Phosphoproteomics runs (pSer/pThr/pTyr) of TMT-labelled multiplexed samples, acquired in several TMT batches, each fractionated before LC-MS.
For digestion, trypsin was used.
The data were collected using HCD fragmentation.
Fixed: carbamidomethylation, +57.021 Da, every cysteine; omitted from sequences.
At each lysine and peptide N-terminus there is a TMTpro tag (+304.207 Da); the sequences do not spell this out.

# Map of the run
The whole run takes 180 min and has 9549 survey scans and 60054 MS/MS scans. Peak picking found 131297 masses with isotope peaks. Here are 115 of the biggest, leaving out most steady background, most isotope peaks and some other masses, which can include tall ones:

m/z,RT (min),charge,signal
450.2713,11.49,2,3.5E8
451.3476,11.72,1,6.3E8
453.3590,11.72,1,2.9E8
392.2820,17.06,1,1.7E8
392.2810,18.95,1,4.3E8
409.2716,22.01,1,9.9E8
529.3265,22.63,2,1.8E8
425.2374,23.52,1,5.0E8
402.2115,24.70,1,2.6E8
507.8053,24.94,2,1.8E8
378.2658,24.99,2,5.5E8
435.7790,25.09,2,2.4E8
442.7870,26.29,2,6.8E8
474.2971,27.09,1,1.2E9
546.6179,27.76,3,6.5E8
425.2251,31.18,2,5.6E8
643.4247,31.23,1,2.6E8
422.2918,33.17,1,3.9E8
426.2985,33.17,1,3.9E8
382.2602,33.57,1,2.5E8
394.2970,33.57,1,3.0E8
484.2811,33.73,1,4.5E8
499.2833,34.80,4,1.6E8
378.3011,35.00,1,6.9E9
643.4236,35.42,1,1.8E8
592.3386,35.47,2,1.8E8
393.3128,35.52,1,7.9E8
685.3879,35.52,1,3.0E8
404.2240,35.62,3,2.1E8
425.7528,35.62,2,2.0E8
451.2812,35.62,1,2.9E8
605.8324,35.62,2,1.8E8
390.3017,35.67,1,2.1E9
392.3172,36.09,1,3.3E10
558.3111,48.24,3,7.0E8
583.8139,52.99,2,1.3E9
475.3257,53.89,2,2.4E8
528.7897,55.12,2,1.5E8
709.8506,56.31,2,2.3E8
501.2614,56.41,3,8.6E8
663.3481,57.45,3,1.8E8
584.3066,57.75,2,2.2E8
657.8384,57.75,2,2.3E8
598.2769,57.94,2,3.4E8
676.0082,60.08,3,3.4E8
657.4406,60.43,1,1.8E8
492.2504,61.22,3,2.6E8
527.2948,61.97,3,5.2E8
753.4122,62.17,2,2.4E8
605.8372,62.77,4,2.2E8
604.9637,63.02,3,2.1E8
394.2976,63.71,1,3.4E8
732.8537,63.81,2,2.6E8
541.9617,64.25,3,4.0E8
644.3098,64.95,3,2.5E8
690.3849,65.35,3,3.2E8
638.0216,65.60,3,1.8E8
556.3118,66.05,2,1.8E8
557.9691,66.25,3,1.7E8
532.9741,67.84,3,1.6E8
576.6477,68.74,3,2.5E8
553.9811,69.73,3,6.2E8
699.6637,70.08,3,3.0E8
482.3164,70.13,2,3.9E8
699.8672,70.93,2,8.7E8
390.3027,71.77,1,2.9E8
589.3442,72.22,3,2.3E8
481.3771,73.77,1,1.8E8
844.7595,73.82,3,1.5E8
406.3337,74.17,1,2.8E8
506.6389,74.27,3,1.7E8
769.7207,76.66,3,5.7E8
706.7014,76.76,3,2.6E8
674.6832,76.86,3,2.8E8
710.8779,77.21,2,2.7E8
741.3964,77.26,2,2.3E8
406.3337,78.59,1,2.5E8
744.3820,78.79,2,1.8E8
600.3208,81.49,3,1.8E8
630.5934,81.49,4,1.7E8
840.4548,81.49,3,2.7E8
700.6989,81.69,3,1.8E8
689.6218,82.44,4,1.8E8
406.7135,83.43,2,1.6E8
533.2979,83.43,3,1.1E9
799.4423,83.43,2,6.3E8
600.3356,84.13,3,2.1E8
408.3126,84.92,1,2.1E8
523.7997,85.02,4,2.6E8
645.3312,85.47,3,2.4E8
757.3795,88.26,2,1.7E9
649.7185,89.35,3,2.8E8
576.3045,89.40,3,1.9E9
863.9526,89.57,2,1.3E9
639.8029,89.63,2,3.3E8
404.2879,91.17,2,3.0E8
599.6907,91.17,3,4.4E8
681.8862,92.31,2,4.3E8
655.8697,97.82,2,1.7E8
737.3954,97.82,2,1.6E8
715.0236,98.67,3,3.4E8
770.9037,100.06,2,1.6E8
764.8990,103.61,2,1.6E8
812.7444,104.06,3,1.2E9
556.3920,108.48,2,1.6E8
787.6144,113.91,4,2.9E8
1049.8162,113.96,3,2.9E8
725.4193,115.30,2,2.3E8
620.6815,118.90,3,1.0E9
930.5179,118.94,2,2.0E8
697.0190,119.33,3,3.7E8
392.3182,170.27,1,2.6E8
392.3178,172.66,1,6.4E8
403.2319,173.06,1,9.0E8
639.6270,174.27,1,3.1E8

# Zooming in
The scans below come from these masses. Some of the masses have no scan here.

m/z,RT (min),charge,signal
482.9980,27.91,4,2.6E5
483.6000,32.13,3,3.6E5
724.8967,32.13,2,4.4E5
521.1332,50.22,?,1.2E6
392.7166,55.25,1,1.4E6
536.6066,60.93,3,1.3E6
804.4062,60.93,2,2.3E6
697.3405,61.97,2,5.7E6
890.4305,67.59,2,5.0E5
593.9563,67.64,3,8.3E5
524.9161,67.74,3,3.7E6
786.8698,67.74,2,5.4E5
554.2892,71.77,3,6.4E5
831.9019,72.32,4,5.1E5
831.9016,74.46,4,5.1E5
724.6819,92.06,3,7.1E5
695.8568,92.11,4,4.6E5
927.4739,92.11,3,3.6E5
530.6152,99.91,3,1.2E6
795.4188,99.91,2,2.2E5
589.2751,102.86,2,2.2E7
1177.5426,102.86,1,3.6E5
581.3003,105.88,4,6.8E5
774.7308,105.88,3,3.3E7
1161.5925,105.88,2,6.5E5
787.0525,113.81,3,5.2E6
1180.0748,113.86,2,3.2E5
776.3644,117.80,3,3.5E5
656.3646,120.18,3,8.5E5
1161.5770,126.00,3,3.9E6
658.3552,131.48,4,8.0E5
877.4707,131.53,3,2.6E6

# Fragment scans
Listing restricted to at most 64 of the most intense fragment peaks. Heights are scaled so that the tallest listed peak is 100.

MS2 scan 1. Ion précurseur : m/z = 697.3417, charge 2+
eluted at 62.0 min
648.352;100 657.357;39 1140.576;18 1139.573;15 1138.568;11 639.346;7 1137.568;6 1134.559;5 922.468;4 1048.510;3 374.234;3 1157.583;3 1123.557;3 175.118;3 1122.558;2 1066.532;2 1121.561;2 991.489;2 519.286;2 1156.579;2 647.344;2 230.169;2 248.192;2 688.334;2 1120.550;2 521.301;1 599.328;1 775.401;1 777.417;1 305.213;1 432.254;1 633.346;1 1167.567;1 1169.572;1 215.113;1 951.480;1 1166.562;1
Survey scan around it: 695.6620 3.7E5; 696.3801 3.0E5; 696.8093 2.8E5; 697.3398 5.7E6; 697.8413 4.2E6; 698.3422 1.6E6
Possible peptides:
1) S[+79.9663]FQQSSLGR (0.99)
Marked peaks: y1 at 175.118, y2-NH3 at 215.113, tag ion at 305.213, y4 at 432.254, y5 at 519.286, b2-H3PO4 at 521.301, y6 at 647.344, p-H3PO4++ at 648.352, p-H2O++ at 688.334, y7 at 775.401, b4-H3PO4 at 777.417, y8 at 922.468, b6-H3PO4 at 951.480

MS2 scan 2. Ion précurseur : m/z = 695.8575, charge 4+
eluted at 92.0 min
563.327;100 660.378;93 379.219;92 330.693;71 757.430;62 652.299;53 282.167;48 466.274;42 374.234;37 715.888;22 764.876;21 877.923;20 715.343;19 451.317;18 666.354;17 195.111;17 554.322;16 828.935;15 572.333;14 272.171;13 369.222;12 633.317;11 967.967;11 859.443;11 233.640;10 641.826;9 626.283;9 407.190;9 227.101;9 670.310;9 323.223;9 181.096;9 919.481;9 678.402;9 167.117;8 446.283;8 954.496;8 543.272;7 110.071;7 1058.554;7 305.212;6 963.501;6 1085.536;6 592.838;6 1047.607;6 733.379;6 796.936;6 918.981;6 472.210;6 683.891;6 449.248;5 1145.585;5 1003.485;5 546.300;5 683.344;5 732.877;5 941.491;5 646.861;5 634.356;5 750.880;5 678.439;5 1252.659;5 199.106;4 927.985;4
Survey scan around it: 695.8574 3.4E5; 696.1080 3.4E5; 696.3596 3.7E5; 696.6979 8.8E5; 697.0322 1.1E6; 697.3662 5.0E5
Possible peptides:
1) S[+79.9663]PTPPPALHM[+15.9949]VPEPTAPPPPPPR (0.99)
Marked peaks: H immonium at 110.071, internal PP-CO at 167.117, internal PT-H2O at 181.096, internal PP at 195.111, internal PT at 199.106, internal PE at 227.101, y4++ at 233.640, y2 at 272.171, y5++ at 282.167, tag ion at 305.212, y6++ at 330.693, y3 at 369.222, y7++ at 379.219, y4-NH3 at 449.248, y4 at 466.274, b1 at 472.210, y5-NH3 at 546.300, y5 at 563.327, b3-H3PO4 at 572.333, b9-H3PO4++ at 592.838, b9++ at 641.826, b3-H2O at 652.299, y6 at 660.378, b10-H3PO4++ at 666.354, b3 at 670.310, b10++ at 715.343, b11-H3PO4++ at 715.888, y7 at 757.430, b11++ at 764.876, b13-H3PO4++ at 828.935, b13++ at 877.923, b15-H3PO4++ at 927.985, b16-H3PO4++ at 963.501, b15-H2O++ at 967.967, b16-H2O++ at 1003.485, b8-H3PO4 at 1047.607, b8 at 1145.585, y12 at 1252.659

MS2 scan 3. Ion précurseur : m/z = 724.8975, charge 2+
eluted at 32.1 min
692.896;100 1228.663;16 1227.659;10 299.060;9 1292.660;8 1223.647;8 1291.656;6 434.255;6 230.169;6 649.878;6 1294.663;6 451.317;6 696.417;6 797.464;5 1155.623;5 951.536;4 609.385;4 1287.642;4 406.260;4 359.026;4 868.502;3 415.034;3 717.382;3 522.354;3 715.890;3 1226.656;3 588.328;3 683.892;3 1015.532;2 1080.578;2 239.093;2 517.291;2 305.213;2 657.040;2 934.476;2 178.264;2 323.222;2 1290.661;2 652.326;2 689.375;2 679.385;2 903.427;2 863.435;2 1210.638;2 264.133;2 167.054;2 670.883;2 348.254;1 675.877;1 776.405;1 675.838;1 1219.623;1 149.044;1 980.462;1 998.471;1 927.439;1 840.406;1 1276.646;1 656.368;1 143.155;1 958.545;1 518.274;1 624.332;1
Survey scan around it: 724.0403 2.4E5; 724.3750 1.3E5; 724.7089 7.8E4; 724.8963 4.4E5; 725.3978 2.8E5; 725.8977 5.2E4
Possible peptides:
1) EM[+15.9949]ATSSAK (0.99)
Marked peaks: tag ion at 305.213, a1 at 406.260, b1 at 434.255, y1 at 451.317, b2-CH4SO at 517.291, y2 at 522.354, b3-CH4SO at 588.328, y3 at 609.385, a3 at 624.332, b3 at 652.326, y4-NH3 at 679.385, b4-CH4SO at 689.375, p-CH4SO++ at 692.896, y4 at 696.417, p-H2O++ at 715.890, b5-CH4SO at 776.405, y5 at 797.464, b5 at 840.406, b6-CH4SO at 863.435, y6 at 868.502, b6 at 927.439, b7-CH4SO at 934.476, y7-CH4SO at 951.536, b7-H2O at 980.462, b7 at 998.471, y7 at 1015.532

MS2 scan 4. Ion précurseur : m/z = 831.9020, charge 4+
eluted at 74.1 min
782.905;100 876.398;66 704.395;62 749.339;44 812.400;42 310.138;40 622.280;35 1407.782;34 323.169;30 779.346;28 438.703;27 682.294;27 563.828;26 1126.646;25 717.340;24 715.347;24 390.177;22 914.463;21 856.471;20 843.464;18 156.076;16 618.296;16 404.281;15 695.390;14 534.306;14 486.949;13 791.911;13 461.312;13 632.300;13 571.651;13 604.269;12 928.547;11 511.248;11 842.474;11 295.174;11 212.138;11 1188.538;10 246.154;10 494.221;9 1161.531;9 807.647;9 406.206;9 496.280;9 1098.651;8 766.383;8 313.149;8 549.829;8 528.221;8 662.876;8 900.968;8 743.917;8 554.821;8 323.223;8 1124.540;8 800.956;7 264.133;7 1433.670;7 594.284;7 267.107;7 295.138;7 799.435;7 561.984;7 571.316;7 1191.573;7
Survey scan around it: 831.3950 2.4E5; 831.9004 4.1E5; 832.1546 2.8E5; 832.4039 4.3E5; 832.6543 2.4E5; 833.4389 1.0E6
Possible peptides:
1) RPTTPAPTPTT[+79.9663]PPQPPDPSQPPPGPM[+15.9949]QH (0.85)
Marked peaks: y1 at 156.076, y2-NH3 at 267.107, internal PSQ-H2O at 295.138, internal PPD at 310.138, internal PSQ at 313.149, internal PPQ at 323.169, y7++ at 390.177, y8++ at 438.703, b1 at 461.312, y9-NH3++ at 494.221, y4 at 528.221, b8-H2O++ at 554.821, b8++ at 563.828, y6-CH4SO at 618.296, internal PPDPSQ at 622.280, internal PPQPPD at 632.300, b10++ at 662.876, y6 at 682.294, b11-H3PO4++ at 704.395, y7-CH4SO at 715.347, y14-CH4SO++ at 717.340, y14++ at 749.339, y7 at 779.346, y8-CH4SO at 812.400, y8 at 876.398, b14++ at 914.463, b6 at 928.547, a8 at 1098.651, y11-CH4SO at 1124.540, b8 at 1126.646, y11 at 1188.538, b11-H3PO4 at 1407.782, y14-CH4SO at 1433.670

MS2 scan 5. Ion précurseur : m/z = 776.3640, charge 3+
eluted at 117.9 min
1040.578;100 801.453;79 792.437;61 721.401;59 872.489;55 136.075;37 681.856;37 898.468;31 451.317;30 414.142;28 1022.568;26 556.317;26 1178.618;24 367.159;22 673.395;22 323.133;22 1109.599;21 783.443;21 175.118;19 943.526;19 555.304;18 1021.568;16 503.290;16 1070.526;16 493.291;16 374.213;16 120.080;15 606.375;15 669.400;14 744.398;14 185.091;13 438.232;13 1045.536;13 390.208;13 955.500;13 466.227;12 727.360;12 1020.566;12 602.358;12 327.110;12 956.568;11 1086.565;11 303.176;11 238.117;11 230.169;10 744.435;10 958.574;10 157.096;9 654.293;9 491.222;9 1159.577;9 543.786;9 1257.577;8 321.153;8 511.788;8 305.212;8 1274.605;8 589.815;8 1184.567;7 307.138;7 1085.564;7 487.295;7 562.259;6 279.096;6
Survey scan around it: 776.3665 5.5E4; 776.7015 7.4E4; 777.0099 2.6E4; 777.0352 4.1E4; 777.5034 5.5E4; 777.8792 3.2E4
Possible peptides:
1) TSIDAYDNFDNIS[+79.9663]LAQR (0.99)
Marked peaks: F immonium at 120.080, Y immonium at 136.075, y1 at 175.118, y2 at 303.176, tag ion at 305.212, y3 at 374.213, y4 at 487.295, b2 at 493.291, y5-H3PO4 at 556.317, b3 at 606.375, y5 at 654.293, y6-H3PO4 at 669.400, b4 at 721.401, y7-H3PO4 at 783.443, b5 at 792.437, y8-H3PO4 at 898.468, b6 at 955.500, y9-H3PO4 at 1045.536, b7 at 1070.526, y10-H3PO4 at 1159.577, b8 at 1184.567, y11-H3PO4 at 1274.605

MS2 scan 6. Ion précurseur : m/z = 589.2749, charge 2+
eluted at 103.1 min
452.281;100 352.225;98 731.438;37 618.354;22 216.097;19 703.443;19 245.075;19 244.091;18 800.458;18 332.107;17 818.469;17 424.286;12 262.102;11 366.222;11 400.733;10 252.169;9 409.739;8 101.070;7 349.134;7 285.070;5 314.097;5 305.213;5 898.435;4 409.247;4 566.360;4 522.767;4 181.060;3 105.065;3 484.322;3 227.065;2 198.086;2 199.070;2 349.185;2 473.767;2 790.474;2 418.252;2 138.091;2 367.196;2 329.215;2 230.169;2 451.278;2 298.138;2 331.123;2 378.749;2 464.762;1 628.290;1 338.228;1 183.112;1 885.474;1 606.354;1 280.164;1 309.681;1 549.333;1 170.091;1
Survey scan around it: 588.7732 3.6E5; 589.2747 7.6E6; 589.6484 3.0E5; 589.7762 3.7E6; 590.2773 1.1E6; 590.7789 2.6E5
Possible peptides:
1) FPS[+79.9663]ISQD (0.85)
2) FPS[+79.9663]LSQD (0.15)
Marked peaks under the best match: Q immonium at 101.070, internal SQ-H2O at 198.086, internal SQ at 216.097, y2-H2O at 244.091, y2-NH3 at 245.075, y2 at 262.102, tag ion at 305.213, y3-H2O at 331.123, y3-NH3 at 332.107, y3 at 349.134, a1 at 424.286, b1 at 452.281, b2 at 549.333, b3-H3PO4 at 618.354, y6-H3PO4 at 628.290, b4-H3PO4 at 731.438, b5-H3PO4 at 818.469, b5-H2O at 898.435

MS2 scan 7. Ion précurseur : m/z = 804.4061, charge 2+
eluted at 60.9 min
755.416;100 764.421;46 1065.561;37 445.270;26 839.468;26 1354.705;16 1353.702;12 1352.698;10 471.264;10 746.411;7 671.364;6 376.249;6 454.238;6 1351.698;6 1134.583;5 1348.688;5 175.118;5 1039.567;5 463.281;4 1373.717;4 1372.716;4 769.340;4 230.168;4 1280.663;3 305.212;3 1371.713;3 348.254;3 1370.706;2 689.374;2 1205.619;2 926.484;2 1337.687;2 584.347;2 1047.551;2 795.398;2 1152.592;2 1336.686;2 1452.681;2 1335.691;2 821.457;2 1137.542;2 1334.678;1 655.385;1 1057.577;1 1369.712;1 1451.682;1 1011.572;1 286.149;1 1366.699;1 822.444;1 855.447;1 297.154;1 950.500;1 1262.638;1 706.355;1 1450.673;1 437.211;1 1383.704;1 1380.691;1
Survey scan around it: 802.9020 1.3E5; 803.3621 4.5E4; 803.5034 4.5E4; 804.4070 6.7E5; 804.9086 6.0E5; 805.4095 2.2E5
Possible peptides:
1) AS[+79.9663]PEPSALPAQR (0.98)
Marked peaks: y1 at 175.118, y2-NH3 at 286.149, internal PAQ at 297.154, tag ion at 305.212, a1 at 348.254, b1 at 376.249, b2-H3PO4 at 445.270, y4-NH3 at 454.238, y4 at 471.264, y5 at 584.347, y6 at 655.385, b4-H3PO4 at 671.364, p-H3PO4++ at 755.416, b4 at 769.340, p-H2O++ at 795.398, y8-H2O at 821.457, y8-NH3 at 822.444, y8 at 839.468, b6-H3PO4 at 855.447, b7-H3PO4 at 926.484, y9-H2O at 950.500, b8-H3PO4 at 1039.567, y10-H2O at 1047.551, y10 at 1065.561, y11-H3PO4 at 1134.583, b8 at 1137.542

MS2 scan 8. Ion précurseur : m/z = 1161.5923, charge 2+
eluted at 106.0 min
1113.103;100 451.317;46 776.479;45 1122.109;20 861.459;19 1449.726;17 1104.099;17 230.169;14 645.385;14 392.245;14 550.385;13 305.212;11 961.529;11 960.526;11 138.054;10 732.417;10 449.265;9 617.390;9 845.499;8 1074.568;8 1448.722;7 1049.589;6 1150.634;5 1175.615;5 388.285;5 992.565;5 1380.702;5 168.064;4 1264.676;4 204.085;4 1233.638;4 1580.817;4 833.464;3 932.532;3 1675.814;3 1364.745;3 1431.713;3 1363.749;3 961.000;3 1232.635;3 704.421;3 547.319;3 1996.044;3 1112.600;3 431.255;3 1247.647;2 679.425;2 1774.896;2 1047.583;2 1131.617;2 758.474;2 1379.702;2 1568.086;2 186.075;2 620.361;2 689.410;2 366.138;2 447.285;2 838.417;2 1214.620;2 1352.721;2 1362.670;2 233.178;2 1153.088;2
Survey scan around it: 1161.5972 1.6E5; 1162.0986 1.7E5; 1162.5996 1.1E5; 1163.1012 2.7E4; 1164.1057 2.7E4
Possible peptides:
1) SGPVSEVNTGFS[+79.9663]PEVK (0.99)
Marked peaks: tag ion at 305.212, b1 at 392.245, b2-H2O at 431.255, b2 at 449.265, y1 at 451.317, y2 at 550.385, a4 at 617.390, b4 at 645.385, y3 at 679.425, a5 at 704.421, b5 at 732.417, y4-H2O at 758.474, y4 at 776.479, a6 at 833.464, y5-H3PO4 at 845.499, b6 at 861.459, a7 at 932.532, b7 at 960.526, b7 isotope at 961.529, y6-H3PO4 at 992.565, y7-H3PO4 at 1049.589, b8 at 1074.568, p-H3PO4++ at 1112.600, y8-H3PO4 at 1150.634, b9 at 1175.615, b10-H2O at 1214.620, b10 at 1232.635, b10 isotope at 1233.638, y9-H3PO4 at 1264.676, y10-H3PO4 at 1363.749, y10-H3PO4 isotope at 1364.745, b11 at 1379.702, b12-H3PO4 at 1448.722

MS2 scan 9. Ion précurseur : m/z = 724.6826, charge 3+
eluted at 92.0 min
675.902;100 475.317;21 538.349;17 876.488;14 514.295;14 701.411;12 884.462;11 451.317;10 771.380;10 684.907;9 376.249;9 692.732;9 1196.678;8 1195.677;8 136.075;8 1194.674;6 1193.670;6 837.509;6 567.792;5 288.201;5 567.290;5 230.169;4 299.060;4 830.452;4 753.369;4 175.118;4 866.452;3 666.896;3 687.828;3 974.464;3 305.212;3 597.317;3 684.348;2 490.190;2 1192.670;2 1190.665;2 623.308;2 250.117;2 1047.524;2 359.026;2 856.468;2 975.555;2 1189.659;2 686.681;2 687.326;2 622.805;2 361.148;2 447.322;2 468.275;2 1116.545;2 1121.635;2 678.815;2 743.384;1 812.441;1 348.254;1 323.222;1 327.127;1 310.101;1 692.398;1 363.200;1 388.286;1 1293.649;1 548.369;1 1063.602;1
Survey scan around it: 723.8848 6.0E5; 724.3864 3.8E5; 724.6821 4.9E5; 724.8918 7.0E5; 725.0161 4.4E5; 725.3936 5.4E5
Possible peptides:
1) YESSLYS[+79.9663]QEYSK (0.99)
Marked peaks: Y immonium at 136.075, tag ion at 305.212, y1 at 451.317, b1 at 468.275, y2 at 538.349, b2 at 597.317, b3 at 684.348, y3 at 701.411, a4 at 743.384, b4-H2O at 753.369, b4 at 771.380, y4-H2O at 812.441, y4 at 830.452, a5 at 856.468, b5-H2O at 866.452, b5 at 884.462, b6 at 1047.524, b7-H3PO4 at 1116.545

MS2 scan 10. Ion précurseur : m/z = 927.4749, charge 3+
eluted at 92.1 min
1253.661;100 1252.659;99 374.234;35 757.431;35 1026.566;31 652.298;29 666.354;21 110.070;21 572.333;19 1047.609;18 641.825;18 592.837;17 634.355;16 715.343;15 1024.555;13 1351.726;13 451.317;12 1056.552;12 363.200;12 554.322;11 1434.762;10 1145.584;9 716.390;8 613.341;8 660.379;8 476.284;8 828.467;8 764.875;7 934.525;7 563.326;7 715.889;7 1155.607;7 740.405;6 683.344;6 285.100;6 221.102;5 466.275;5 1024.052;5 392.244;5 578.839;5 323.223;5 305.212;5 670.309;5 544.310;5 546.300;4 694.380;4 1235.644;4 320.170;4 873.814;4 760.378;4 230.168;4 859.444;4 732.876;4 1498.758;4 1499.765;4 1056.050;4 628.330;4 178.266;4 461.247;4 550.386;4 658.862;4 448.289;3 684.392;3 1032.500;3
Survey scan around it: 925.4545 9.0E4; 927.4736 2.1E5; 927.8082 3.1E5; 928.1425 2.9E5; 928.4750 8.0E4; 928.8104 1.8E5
The same neutral mass as scan 2, in a different charge state and at about the same time. Shared peaks include that scan's b9++, b10++, b11++, y4, y5, y6, y7 and y12.
Possible peptides:
1) S[+79.9663]PTPPPALHM[+15.9949]VPEPTAPPPPPPR (0.85)
2) SPT[+79.9663]PPPALHM[+15.9949]VPEPTAPPPPPPR (0.10)
Marked peaks under the best match: H immonium at 110.070, internal HM[+15.9949] at 285.100, tag ion at 305.212, internal PPPA at 363.200, y4 at 466.275, internal PPPAL at 476.284, y5-NH3 at 546.300, y5 at 563.326, b3-H3PO4 at 572.333, b9-H3PO4++ at 592.837, internal PPPALH at 613.341, b9++ at 641.825, b3-H2O at 652.298, y6 at 660.379, b10-H3PO4++ at 666.354, b3 at 670.309, b10++ at 715.343, b11-H3PO4++ at 715.889, b11-H3PO4++ isotope at 716.390, y7-NH3 at 740.405, y7 at 757.431, b11++ at 764.875, y8 at 828.467, b7-H3PO4 at 934.525, y20-CH4SO++ at 1024.052, y10 at 1026.566, b7 at 1032.500, b8-H3PO4 at 1047.609, y20++ at 1056.050, b8 at 1145.584, y11 at 1155.607, y12-NH3 at 1235.644, y12 at 1252.659, y12 isotope at 1253.661, y13 at 1351.726, y14-CH4SO at 1434.762, y14 at 1498.758, y14 isotope at 1499.765

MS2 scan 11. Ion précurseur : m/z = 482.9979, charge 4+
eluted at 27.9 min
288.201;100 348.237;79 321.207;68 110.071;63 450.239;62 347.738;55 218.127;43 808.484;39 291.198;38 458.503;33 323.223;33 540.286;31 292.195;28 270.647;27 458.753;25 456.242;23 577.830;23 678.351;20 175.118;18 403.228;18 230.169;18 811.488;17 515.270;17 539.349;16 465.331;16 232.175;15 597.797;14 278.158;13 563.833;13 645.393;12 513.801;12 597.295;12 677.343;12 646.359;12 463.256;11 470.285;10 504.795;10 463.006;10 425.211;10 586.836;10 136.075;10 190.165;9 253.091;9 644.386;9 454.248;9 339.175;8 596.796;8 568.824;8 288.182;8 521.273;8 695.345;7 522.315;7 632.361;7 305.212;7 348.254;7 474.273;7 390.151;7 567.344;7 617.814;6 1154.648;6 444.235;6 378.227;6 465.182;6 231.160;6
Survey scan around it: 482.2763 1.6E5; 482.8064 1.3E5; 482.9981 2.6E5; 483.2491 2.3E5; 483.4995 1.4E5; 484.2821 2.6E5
Possible peptides:
1) RQPS[+79.9663]IASQHHDIR (0.85)
2) RQPSIAS[+79.9663]QHHDIR (0.05)
Marked peaks under the best match: H immonium at 110.071, y1 at 175.118, b1++ at 231.160, y4++ at 270.647, y2 at 288.201, tag ion at 305.212, y5++ at 339.175, b4-H3PO4++ at 378.227, internal HHD at 390.151, y3 at 403.228, p-H3PO4++++ at 458.503, p-H3PO4++++ isotope at 458.753, b6-H3PO4++ at 470.285, b7-H3PO4++ at 513.801, y4 at 540.286, b8-H3PO4++ at 577.830, b8-H2O++ at 617.814, b9-H3PO4++ at 646.359, y5 at 677.343, b9++ at 695.345, b8-H3PO4 at 1154.648

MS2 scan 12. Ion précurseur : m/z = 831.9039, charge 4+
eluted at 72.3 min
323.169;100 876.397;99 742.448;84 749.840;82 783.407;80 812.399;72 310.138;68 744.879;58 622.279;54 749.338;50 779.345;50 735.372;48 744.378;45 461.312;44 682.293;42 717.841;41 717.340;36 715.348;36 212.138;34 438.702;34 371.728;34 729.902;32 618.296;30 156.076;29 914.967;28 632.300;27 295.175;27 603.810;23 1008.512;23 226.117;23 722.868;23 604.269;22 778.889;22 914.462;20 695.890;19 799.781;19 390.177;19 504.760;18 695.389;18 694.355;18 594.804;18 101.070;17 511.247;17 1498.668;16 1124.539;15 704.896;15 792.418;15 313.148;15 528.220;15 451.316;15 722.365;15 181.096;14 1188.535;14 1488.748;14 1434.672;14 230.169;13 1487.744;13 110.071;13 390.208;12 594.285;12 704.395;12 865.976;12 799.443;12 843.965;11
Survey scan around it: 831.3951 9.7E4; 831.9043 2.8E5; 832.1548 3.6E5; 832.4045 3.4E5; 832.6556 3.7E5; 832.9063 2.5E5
Same precursor as scan 4, but 2 min earlier. A modification may sit on another residue here, which would move the fragments between the two sites. The peaks in common include scan 4's y4, y6, y7, y7++, y8, y8++, y11 and y14++.
Possible peptides:
1) RPTT[+79.9663]PAPTPTTPPQPPDPSQPPPGPM[+15.9949]QH (0.75)
2) RPT[+79.9663]TPAPTPTTPPQPPDPSQPPPGPM[+15.9949]QH (0.15)
Marked peaks under the best match: Q immonium at 101.070, H immonium at 110.071, y1 at 156.076, internal PQ at 226.117, internal PPD at 310.138, internal PSQ at 313.148, internal PPQ at 323.169, b4-H3PO4++ at 371.728, y7++ at 390.177, y8++ at 438.702, b1 at 461.312, b6++ at 504.760, y4 at 528.220, b8-H2O++ at 594.804, b8++ at 603.810, y6-CH4SO at 618.296, internal PPDPSQ at 622.279, internal PPQPPD at 632.300, y6 at 682.293, b11-H3PO4++ at 704.395, b11-H3PO4++ isotope at 704.896, y7-CH4SO at 715.348, y14-CH4SO++ at 717.340, y14-CH4SO++ isotope at 717.841, b4-H3PO4 at 742.448, b11-H2O++ at 744.378, b11-H2O++ isotope at 744.879, y14++ at 749.338, y14++ isotope at 749.840, y7 at 779.345, y8-CH4SO at 812.399, y8 at 876.397, b14++ at 914.462, b14++ isotope at 914.967, b6 at 1008.512, y11-CH4SO at 1124.539, y11 at 1188.535, b11-H2O at 1487.744, b11-H2O isotope at 1488.748

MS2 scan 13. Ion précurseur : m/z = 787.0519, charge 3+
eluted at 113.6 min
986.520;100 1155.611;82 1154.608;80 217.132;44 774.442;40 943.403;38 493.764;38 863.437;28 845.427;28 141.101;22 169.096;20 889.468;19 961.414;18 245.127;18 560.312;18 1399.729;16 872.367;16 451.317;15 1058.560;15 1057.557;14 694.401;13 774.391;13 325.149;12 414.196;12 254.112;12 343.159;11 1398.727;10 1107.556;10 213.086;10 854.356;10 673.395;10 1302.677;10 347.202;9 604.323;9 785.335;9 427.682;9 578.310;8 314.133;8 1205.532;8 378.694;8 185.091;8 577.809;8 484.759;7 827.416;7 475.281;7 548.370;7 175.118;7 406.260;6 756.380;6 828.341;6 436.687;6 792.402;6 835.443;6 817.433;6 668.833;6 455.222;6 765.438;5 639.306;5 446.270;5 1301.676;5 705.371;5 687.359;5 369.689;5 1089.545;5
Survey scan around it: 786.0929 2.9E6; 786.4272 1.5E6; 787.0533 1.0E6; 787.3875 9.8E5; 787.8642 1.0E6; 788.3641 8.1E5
Possible peptides:
1) TS[+79.9663]ETSAPFPAPDTINVATR (0.95)
Marked peaks: internal AP-CO at 141.101, internal AP at 169.096, y1 at 175.118, internal PD-CO at 185.091, internal PD at 213.086, internal PF-CO at 217.132, internal PF at 245.127, internal PDT at 314.133, y3 at 347.202, b1 at 406.260, y4 at 446.270, b2-H3PO4 at 475.281, y9-H2O++ at 484.759, y9++ at 493.764, y5 at 560.312, y11++ at 577.809, y11++ isotope at 578.310, b3-H3PO4 at 604.323, y6 at 673.395, b4-H3PO4 at 705.371, y7 at 774.442, b4-H2O at 785.335, b5-H3PO4 at 792.402, b6-H3PO4 at 863.437, b5-H2O at 872.367, y8 at 889.468, b6-H2O at 943.403, b6 at 961.414, y9 at 986.520, y10 at 1057.557, y10 isotope at 1058.560, b8-H3PO4 at 1107.556, y11 at 1154.608, y11 isotope at 1155.611, b8 at 1205.532, y12 at 1301.676, y13 at 1398.727, y13 isotope at 1399.729

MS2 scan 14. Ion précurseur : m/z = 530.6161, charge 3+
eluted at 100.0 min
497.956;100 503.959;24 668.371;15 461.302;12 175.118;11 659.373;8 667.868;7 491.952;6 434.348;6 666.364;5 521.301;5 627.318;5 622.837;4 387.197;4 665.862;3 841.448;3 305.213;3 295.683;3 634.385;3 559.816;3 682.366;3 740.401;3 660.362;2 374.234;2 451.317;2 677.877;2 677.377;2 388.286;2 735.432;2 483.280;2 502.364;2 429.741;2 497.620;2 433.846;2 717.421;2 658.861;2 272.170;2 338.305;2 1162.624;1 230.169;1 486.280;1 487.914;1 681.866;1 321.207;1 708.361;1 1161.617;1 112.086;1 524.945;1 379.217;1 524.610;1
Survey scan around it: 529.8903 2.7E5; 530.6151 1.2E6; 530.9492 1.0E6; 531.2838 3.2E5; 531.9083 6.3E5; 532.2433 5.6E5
Possible peptides:
1) S[+79.9663]FLTLTRPDR (0.99)
Marked peaks: R-NH3 immonium at 112.086, y1 at 175.118, tag ion at 305.213, y6++ at 379.217, y3 at 387.197, y7++ at 429.741, y8++ at 486.280, p-H3PO4+++ at 497.956, b2-H3PO4 at 521.301, p-H2O+++ at 524.610, p-H2O+++ isotope at 524.945, y9++ at 559.816, y5-NH3 at 627.318, b3-H3PO4 at 634.385, b9-H3PO4++ at 659.373, b9++ at 708.361, b4-H3PO4 at 735.432, y6-NH3 at 740.401, y7-NH3 at 841.448

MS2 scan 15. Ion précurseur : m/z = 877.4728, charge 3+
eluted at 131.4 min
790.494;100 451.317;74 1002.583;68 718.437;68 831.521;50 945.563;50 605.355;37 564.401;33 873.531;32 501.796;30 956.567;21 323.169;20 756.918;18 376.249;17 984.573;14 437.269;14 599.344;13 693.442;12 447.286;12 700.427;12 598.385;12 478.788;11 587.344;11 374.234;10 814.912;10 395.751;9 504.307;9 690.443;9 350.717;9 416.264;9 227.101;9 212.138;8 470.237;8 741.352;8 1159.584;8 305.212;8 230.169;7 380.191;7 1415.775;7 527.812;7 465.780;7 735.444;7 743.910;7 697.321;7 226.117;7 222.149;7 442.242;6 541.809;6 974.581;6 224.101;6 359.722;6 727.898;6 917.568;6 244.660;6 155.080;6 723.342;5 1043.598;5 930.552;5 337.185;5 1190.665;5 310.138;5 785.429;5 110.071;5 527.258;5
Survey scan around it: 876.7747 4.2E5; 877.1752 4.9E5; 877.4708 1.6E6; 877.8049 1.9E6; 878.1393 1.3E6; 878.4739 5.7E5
Possible peptides:
1) AAGTLLNGPPQFSTT[+79.9663]PEIK (0.98)
Marked peaks: internal GP at 155.080, internal PQ at 226.117, internal PE at 227.101, tag ion at 305.212, internal PPQ at 323.169, b1 at 376.249, internal GPPQ at 380.191, y4++ at 395.751, y5-H3PO4++ at 437.269, b2 at 447.286, y1 at 451.317, internal PPQF at 470.237, b3 at 504.307, y2 at 564.401, b4-H2O at 587.344, b4 at 605.355, a5 at 690.443, y3 at 693.442, b5-H2O at 700.427, b5 at 718.437, y4 at 790.494, y11++ at 814.912, b6 at 831.521, y5-H3PO4 at 873.531, a7 at 917.568, b7 at 945.563, y6-H3PO4 at 974.581, b8-H2O at 984.573, b8 at 1002.583, y7 at 1159.584

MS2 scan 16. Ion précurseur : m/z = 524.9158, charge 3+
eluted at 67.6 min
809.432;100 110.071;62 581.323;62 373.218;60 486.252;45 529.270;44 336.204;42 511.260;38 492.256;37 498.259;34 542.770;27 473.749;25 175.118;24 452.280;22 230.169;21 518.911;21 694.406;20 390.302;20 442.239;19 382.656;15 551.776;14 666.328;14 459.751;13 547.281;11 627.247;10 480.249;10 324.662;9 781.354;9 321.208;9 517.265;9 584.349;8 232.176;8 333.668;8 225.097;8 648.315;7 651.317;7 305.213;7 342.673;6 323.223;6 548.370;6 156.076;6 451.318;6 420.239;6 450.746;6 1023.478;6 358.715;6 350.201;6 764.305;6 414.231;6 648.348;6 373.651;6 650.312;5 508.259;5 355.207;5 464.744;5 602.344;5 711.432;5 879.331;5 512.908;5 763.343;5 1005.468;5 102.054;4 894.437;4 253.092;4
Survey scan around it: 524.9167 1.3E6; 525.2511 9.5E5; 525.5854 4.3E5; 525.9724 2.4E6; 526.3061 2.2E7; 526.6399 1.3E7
Possible peptides:
1) FELDHSS[+79.9663]PTR (0.98)
Marked peaks: E immonium at 102.054, H immonium at 110.071, y1 at 175.118, internal HS at 225.097, internal DH at 253.092, tag ion at 305.213, y6-H3PO4++ at 333.668, y3-H2O at 355.207, y3 at 373.218, y6-H2O++ at 373.651, y6++ at 382.656, y4-H3PO4 at 442.239, b1 at 452.280, b5-H2O++ at 464.744, b5++ at 473.749, p-H3PO4+++ at 492.256, b6-H2O++ at 508.259, b6++ at 517.265, p-H2O+++ at 518.911, y5-H3PO4 at 529.270, b7-H3PO4++ at 551.776, b2 at 581.323, y5 at 627.247, y6-H3PO4 at 666.328, b3 at 694.406, y6 at 764.305, y7-H3PO4 at 781.354, b4 at 809.432, y7 at 879.331, y8-H3PO4 at 894.437, y9-H3PO4 at 1023.478

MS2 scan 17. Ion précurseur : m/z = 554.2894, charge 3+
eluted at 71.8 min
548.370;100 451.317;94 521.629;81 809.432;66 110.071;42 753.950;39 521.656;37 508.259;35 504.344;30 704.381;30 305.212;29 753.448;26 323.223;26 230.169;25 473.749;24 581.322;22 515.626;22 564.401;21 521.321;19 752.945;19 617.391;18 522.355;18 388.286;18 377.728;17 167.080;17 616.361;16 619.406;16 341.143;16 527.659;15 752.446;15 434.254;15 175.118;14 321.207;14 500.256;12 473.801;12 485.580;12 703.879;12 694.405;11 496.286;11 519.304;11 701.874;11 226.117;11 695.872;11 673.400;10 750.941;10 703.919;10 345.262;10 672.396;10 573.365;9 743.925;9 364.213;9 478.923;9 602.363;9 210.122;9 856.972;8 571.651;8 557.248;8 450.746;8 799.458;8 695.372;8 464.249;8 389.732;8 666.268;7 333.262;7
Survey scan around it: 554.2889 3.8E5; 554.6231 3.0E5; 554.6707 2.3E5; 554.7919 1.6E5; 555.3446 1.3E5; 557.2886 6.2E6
Possible peptides:
1) EFIDHS[+79.9663]PK (0.99)
Marked peaks: H immonium at 110.071, tag ion at 305.212, y4-H3PO4++ at 377.728, b1 at 434.254, y1 at 451.317, b5++ at 473.749, b6-H3PO4++ at 508.259, p-H3PO4+++ at 521.629, y2 at 548.370, b6++ at 557.248, b2 at 581.322, y3-H3PO4 at 617.391, b3 at 694.405, b4 at 809.432

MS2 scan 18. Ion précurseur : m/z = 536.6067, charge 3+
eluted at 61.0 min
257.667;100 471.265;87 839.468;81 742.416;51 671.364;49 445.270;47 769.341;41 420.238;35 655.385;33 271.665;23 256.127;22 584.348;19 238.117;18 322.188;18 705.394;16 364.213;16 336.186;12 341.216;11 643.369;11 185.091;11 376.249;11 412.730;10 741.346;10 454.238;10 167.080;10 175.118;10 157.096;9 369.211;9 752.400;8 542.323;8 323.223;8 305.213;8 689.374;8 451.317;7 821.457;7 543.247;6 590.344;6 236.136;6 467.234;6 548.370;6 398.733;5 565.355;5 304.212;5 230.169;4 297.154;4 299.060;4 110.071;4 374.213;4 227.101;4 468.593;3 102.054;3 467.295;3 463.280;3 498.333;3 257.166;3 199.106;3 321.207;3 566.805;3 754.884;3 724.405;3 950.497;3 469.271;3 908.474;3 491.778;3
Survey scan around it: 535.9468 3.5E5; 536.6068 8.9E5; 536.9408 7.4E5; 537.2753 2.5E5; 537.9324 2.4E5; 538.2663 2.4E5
The same neutral mass as scan 7, at another charge and at about the same time. Recurring here: scan 7's b1, b4, y1, y4, y5, y6 and y8.
Possible peptides:
1) AS[+79.9663]PEPSALPAQR (0.99)
Marked peaks: E immonium at 102.054, internal PS-CO at 157.096, internal PS-H2O at 167.080, y1 at 175.118, internal PS at 185.091, internal PE-CO at 199.106, internal PE at 227.101, y4++ at 236.136, internal PSA-H2O at 238.117, internal PSA at 256.127, internal PAQ at 297.154, tag ion at 305.213, internal PSAL at 369.211, y3 at 374.213, b1 at 376.249, y8++ at 420.238, b2-H3PO4 at 445.270, y4-NH3 at 454.238, y4 at 471.265, b3-H3PO4 at 542.323, b2 at 543.247, y5 at 584.348, y6 at 655.385, b4-H3PO4 at 671.364, y7-H2O at 724.405, a4 at 741.346, y7 at 742.416, b4 at 769.341, y8-H2O at 821.457, y8 at 839.468, y9-H2O at 950.497

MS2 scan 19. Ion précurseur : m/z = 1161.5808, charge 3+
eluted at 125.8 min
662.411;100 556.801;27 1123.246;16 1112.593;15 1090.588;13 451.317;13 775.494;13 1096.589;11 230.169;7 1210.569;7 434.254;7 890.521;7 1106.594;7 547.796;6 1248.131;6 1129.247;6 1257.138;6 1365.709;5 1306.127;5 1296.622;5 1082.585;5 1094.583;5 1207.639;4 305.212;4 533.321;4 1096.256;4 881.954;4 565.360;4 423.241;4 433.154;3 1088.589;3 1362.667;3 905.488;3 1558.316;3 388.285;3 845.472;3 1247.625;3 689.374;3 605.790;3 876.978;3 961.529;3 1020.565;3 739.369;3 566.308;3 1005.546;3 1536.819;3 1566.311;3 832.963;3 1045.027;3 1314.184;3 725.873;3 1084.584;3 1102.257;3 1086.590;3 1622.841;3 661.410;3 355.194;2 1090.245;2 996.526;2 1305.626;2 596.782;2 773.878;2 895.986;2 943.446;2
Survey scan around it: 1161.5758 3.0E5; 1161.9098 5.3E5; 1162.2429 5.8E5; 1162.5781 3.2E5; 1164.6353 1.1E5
Possible peptides:
1) EVS[+79.9663]SRPST[+79.9663]PGLSVVSGISATSEDIPNK (0.35)
2) EVSS[+79.9663]RPST[+79.9663]PGLSVVSGISATSEDIPNK (0.30)
3) EVS[+79.9663]SRPS[+79.9663]TPGLSVVSGISATSEDIPNK (0.15)
4) EVSS[+79.9663]RPS[+79.9663]TPGLSVVSGISATSEDIPNK (0.15)
Marked peaks under the best match: tag ion at 305.212, internal PGLS at 355.194, b5-H3PO4++ at 423.241, internal TSED at 433.154, b1 at 434.254, y1 at 451.317, b2 at 533.321, y2 at 565.360, b8-H3PO4++ at 605.790, y3 at 662.411, b4-H3PO4 at 689.374, b11-H3PO4++ at 739.369, y4 at 775.494, b5-H3PO4 at 845.472, b14-H3PO4++ at 881.954, y5 at 890.521, b5 at 943.446, y7-H2O at 1088.589, y7 at 1106.594, y8 at 1207.639, b8-H3PO4 at 1210.569, b23-H3PO4++ at 1305.626, b23-H3PO4++ isotope at 1306.127, y10 at 1365.709, y13 at 1622.841

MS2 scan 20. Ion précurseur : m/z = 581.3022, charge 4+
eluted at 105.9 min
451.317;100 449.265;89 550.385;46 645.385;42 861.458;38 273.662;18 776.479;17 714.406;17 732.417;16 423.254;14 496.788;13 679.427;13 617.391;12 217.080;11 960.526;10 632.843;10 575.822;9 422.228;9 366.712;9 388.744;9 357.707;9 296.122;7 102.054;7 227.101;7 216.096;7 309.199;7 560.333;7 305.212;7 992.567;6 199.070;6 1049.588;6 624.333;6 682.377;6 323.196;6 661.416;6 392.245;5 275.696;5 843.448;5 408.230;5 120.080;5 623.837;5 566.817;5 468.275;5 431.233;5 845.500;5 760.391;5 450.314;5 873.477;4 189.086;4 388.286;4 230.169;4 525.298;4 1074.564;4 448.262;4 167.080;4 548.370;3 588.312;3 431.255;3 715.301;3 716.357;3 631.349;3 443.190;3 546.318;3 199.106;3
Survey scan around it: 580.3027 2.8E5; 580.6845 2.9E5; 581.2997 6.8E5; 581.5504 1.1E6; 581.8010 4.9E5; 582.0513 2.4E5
The same neutral mass as scan 8, in a different charge state and at about the same time. Shared peaks include that scan's b5, b6, b7, b8, y1, y2, y3 and y4.
Possible peptides:
1) SGPVSEVNTGFS[+79.9663]PEVK (0.99)
Marked peaks: E immonium at 102.054, F immonium at 120.080, internal SE-CO at 189.086, internal SE-H2O at 199.070, internal PE-CO at 199.106, internal NT at 216.096, internal SE at 217.080, internal PE at 227.101, y2++ at 275.696, tag ion at 305.212, y4++ at 388.744, b1 at 392.245, y5-H3PO4++ at 423.254, b2-H2O at 431.255, b2 at 449.265, y1 at 451.317, y6-H3PO4++ at 496.788, y7-H3PO4++ at 525.298, b3 at 546.318, y2 at 550.385, y8-H3PO4++ at 575.822, a4 at 617.391, y9-H3PO4++ at 632.843, b4 at 645.385, y3-H2O at 661.416, y3 at 679.427, y10-H3PO4++ at 682.377, b5-H2O at 714.406, b5 at 732.417, y4 at 776.479, b6-H2O at 843.448, y5-H3PO4 at 845.500, b6 at 861.458, b7 at 960.526, y6-H3PO4 at 992.567, y7-H3PO4 at 1049.588, b8 at 1074.564

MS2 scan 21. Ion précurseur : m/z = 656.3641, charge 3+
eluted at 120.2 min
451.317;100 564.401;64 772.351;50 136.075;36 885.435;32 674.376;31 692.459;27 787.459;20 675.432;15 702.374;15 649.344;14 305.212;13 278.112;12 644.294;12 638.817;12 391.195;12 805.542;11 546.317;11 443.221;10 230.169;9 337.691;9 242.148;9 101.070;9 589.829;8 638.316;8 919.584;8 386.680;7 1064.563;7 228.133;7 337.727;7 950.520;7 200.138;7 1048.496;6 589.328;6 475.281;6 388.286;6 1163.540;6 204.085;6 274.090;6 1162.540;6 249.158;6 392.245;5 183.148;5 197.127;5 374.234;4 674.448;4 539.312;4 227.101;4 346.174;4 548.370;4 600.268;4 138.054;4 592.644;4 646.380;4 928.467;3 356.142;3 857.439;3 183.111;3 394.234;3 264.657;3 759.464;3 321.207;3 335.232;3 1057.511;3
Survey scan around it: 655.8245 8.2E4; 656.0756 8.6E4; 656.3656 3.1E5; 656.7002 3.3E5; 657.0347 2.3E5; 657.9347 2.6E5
Possible peptides:
1) ST[+79.9663]AQLYNLQLK (0.85)
2) S[+79.9663]TAQLYNLQLK (0.15)
Marked peaks under the best match: Q immonium at 101.070, Y immonium at 136.075, internal NL-CO at 200.138, internal NL at 228.133, internal QL at 242.148, internal YN at 278.112, tag ion at 305.212, internal LYN at 391.195, b1 at 392.245, y1 at 451.317, b2-H3PO4 at 475.281, b3-H3PO4 at 546.317, y2 at 564.401, b3 at 644.294, b4-H3PO4 at 674.376, y3-H2O at 674.448, y3-NH3 at 675.432, y3 at 692.459, b4 at 772.351, b5-H3PO4 at 787.459, y4 at 805.542, a5 at 857.439, b5 at 885.435, y5 at 919.584, b6-H3PO4 at 950.520, b6 at 1048.496, b7-H3PO4 at 1064.563, b7 at 1162.540, b7 isotope at 1163.540

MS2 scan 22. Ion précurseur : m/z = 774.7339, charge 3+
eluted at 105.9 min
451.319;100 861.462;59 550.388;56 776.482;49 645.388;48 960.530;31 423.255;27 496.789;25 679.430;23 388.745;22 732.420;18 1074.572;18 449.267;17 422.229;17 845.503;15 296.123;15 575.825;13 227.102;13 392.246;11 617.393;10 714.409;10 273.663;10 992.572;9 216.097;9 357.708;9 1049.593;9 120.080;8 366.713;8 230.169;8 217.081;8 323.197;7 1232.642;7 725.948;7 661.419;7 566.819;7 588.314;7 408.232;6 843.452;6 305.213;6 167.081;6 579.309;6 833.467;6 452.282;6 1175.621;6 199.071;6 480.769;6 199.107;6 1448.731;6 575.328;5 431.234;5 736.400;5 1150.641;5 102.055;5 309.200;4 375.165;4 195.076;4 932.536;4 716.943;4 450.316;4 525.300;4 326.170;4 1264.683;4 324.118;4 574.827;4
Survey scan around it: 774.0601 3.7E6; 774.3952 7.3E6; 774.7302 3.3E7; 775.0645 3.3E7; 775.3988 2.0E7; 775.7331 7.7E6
Same neutral mass as scan 20, at another charge and at about the same time. Recurring here: scan 20's b6, b7, b8, y1, y2, y3, y4 and y4++.
Possible peptides:
1) SGPVSEVNTGFS[+79.9663]PEVK (0.99)
Marked peaks: E immonium at 102.055, F immonium at 120.080, internal SE-H2O at 199.071, internal PE-CO at 199.107, internal NT at 216.097, internal SE at 217.081, internal PE at 227.102, tag ion at 305.213, internal PEV at 326.170, y4++ at 388.745, b1 at 392.246, y5-H3PO4++ at 423.255, b2 at 449.267, y1 at 451.319, y6-H3PO4++ at 496.789, y7-H3PO4++ at 525.300, y2 at 550.388, y8-H3PO4++ at 575.825, a4 at 617.393, b4 at 645.388, y3-H2O at 661.419, y3 at 679.430, b5-H2O at 714.409, b5 at 732.420, y4 at 776.482, a6 at 833.467, b6-H2O at 843.452, y5-H3PO4 at 845.503, b6 at 861.462, a7 at 932.536, b7 at 960.530, y6-H3PO4 at 992.572, y7-H3PO4 at 1049.593, b8 at 1074.572, y8-H3PO4 at 1150.641, b9 at 1175.621, b10 at 1232.642, y9-H3PO4 at 1264.683, b12-H3PO4 at 1448.731

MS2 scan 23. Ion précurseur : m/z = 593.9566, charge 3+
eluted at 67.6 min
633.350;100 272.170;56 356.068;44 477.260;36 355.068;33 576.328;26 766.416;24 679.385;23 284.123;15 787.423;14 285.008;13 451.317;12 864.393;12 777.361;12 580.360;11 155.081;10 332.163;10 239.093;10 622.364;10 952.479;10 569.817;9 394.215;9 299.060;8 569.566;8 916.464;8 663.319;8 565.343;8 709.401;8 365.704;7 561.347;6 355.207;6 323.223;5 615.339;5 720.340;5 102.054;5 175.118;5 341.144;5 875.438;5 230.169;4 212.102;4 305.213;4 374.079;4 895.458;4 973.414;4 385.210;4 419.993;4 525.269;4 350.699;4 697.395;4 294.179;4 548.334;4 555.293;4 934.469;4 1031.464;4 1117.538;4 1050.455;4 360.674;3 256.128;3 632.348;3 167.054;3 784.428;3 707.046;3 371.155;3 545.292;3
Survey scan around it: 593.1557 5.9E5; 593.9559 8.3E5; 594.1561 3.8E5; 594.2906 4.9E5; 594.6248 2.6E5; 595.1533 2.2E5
Possible peptides:
1) GDVGPGESGGPLT[+79.9663]PR (0.99)
Marked peaks: E immonium at 102.054, internal GP at 155.081, y1 at 175.118, internal GPG at 212.102, y2 at 272.170, internal PGE at 284.123, tag ion at 305.213, y5++ at 332.163, internal GPGE at 341.144, y3-H3PO4 at 355.207, y6++ at 360.674, internal PGES at 371.155, b2 at 477.260, y11-H3PO4++ at 525.269, a3 at 548.334, y5-H3PO4 at 565.343, b3 at 576.328, b4-H2O at 615.339, y6-H3PO4 at 622.364, b4 at 633.350, y5 at 663.319, y7-H3PO4 at 679.385, y6 at 720.340, y8-H3PO4 at 766.416, y7 at 777.361, b6 at 787.423, y8 at 864.393, y9-H3PO4 at 895.458, b7 at 916.464, y10-H3PO4 at 952.479, y10 at 1050.455, b10 at 1117.538

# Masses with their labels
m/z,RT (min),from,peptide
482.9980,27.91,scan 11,RQPS[+79.9663]IASQHHDIR (site uncertain)
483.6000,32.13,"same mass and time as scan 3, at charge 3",EM[+15.9949]ATSSAK
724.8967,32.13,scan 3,EM[+15.9949]ATSSAK
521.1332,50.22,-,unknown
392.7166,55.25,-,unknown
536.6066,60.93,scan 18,AS[+79.9663]PEPSALPAQR
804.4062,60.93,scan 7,AS[+79.9663]PEPSALPAQR
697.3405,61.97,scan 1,S[+79.9663]FQQSSLGR
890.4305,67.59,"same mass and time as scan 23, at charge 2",GDVGPGESGGPLT[+79.9663]PR
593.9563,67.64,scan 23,GDVGPGESGGPLT[+79.9663]PR
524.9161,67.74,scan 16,FELDHSS[+79.9663]PTR
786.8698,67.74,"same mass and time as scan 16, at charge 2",FELDHSS[+79.9663]PTR
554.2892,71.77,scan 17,EFIDHS[+79.9663]PK
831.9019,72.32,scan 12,RPTT[+79.9663]PAPTPTTPPQPPDPSQPPPGPM[+15.9949]QH (site uncertain)
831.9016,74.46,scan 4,RPTTPAPTPTT[+79.9663]PPQPPDPSQPPPGPM[+15.9949]QH
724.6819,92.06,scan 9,YESSLYS[+79.9663]QEYSK
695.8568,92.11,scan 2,S[+79.9663]PTPPPALHM[+15.9949]VPEPTAPPPPPPR
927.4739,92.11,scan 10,S[+79.9663]PTPPPALHM[+15.9949]VPEPTAPPPPPPR (site uncertain)
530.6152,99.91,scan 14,S[+79.9663]FLTLTRPDR
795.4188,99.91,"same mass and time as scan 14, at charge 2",S[+79.9663]FLTLTRPDR
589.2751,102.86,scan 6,FPS[+79.9663]ISQD
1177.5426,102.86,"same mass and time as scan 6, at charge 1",FPS[+79.9663]ISQD
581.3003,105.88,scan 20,SGPVSEVNTGFS[+79.9663]PEVK
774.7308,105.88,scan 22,SGPVSEVNTGFS[+79.9663]PEVK
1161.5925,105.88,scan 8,SGPVSEVNTGFS[+79.9663]PEVK
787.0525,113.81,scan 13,TS[+79.9663]ETSAPFPAPDTINVATR
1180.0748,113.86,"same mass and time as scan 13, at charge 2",TS[+79.9663]ETSAPFPAPDTINVATR
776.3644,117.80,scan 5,TSIDAYDNFDNIS[+79.9663]LAQR
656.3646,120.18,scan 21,ST[+79.9663]AQLYNLQLK (site uncertain)
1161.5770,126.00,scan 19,EVS[+79.9663]SRPST[+79.9663]PGLSVVSGISATSEDIPNK (site uncertain)
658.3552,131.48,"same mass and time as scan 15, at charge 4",AAGTLLNGPPQFSTT[+79.9663]PEIK
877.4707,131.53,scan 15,AAGTLLNGPPQFSTT[+79.9663]PEIK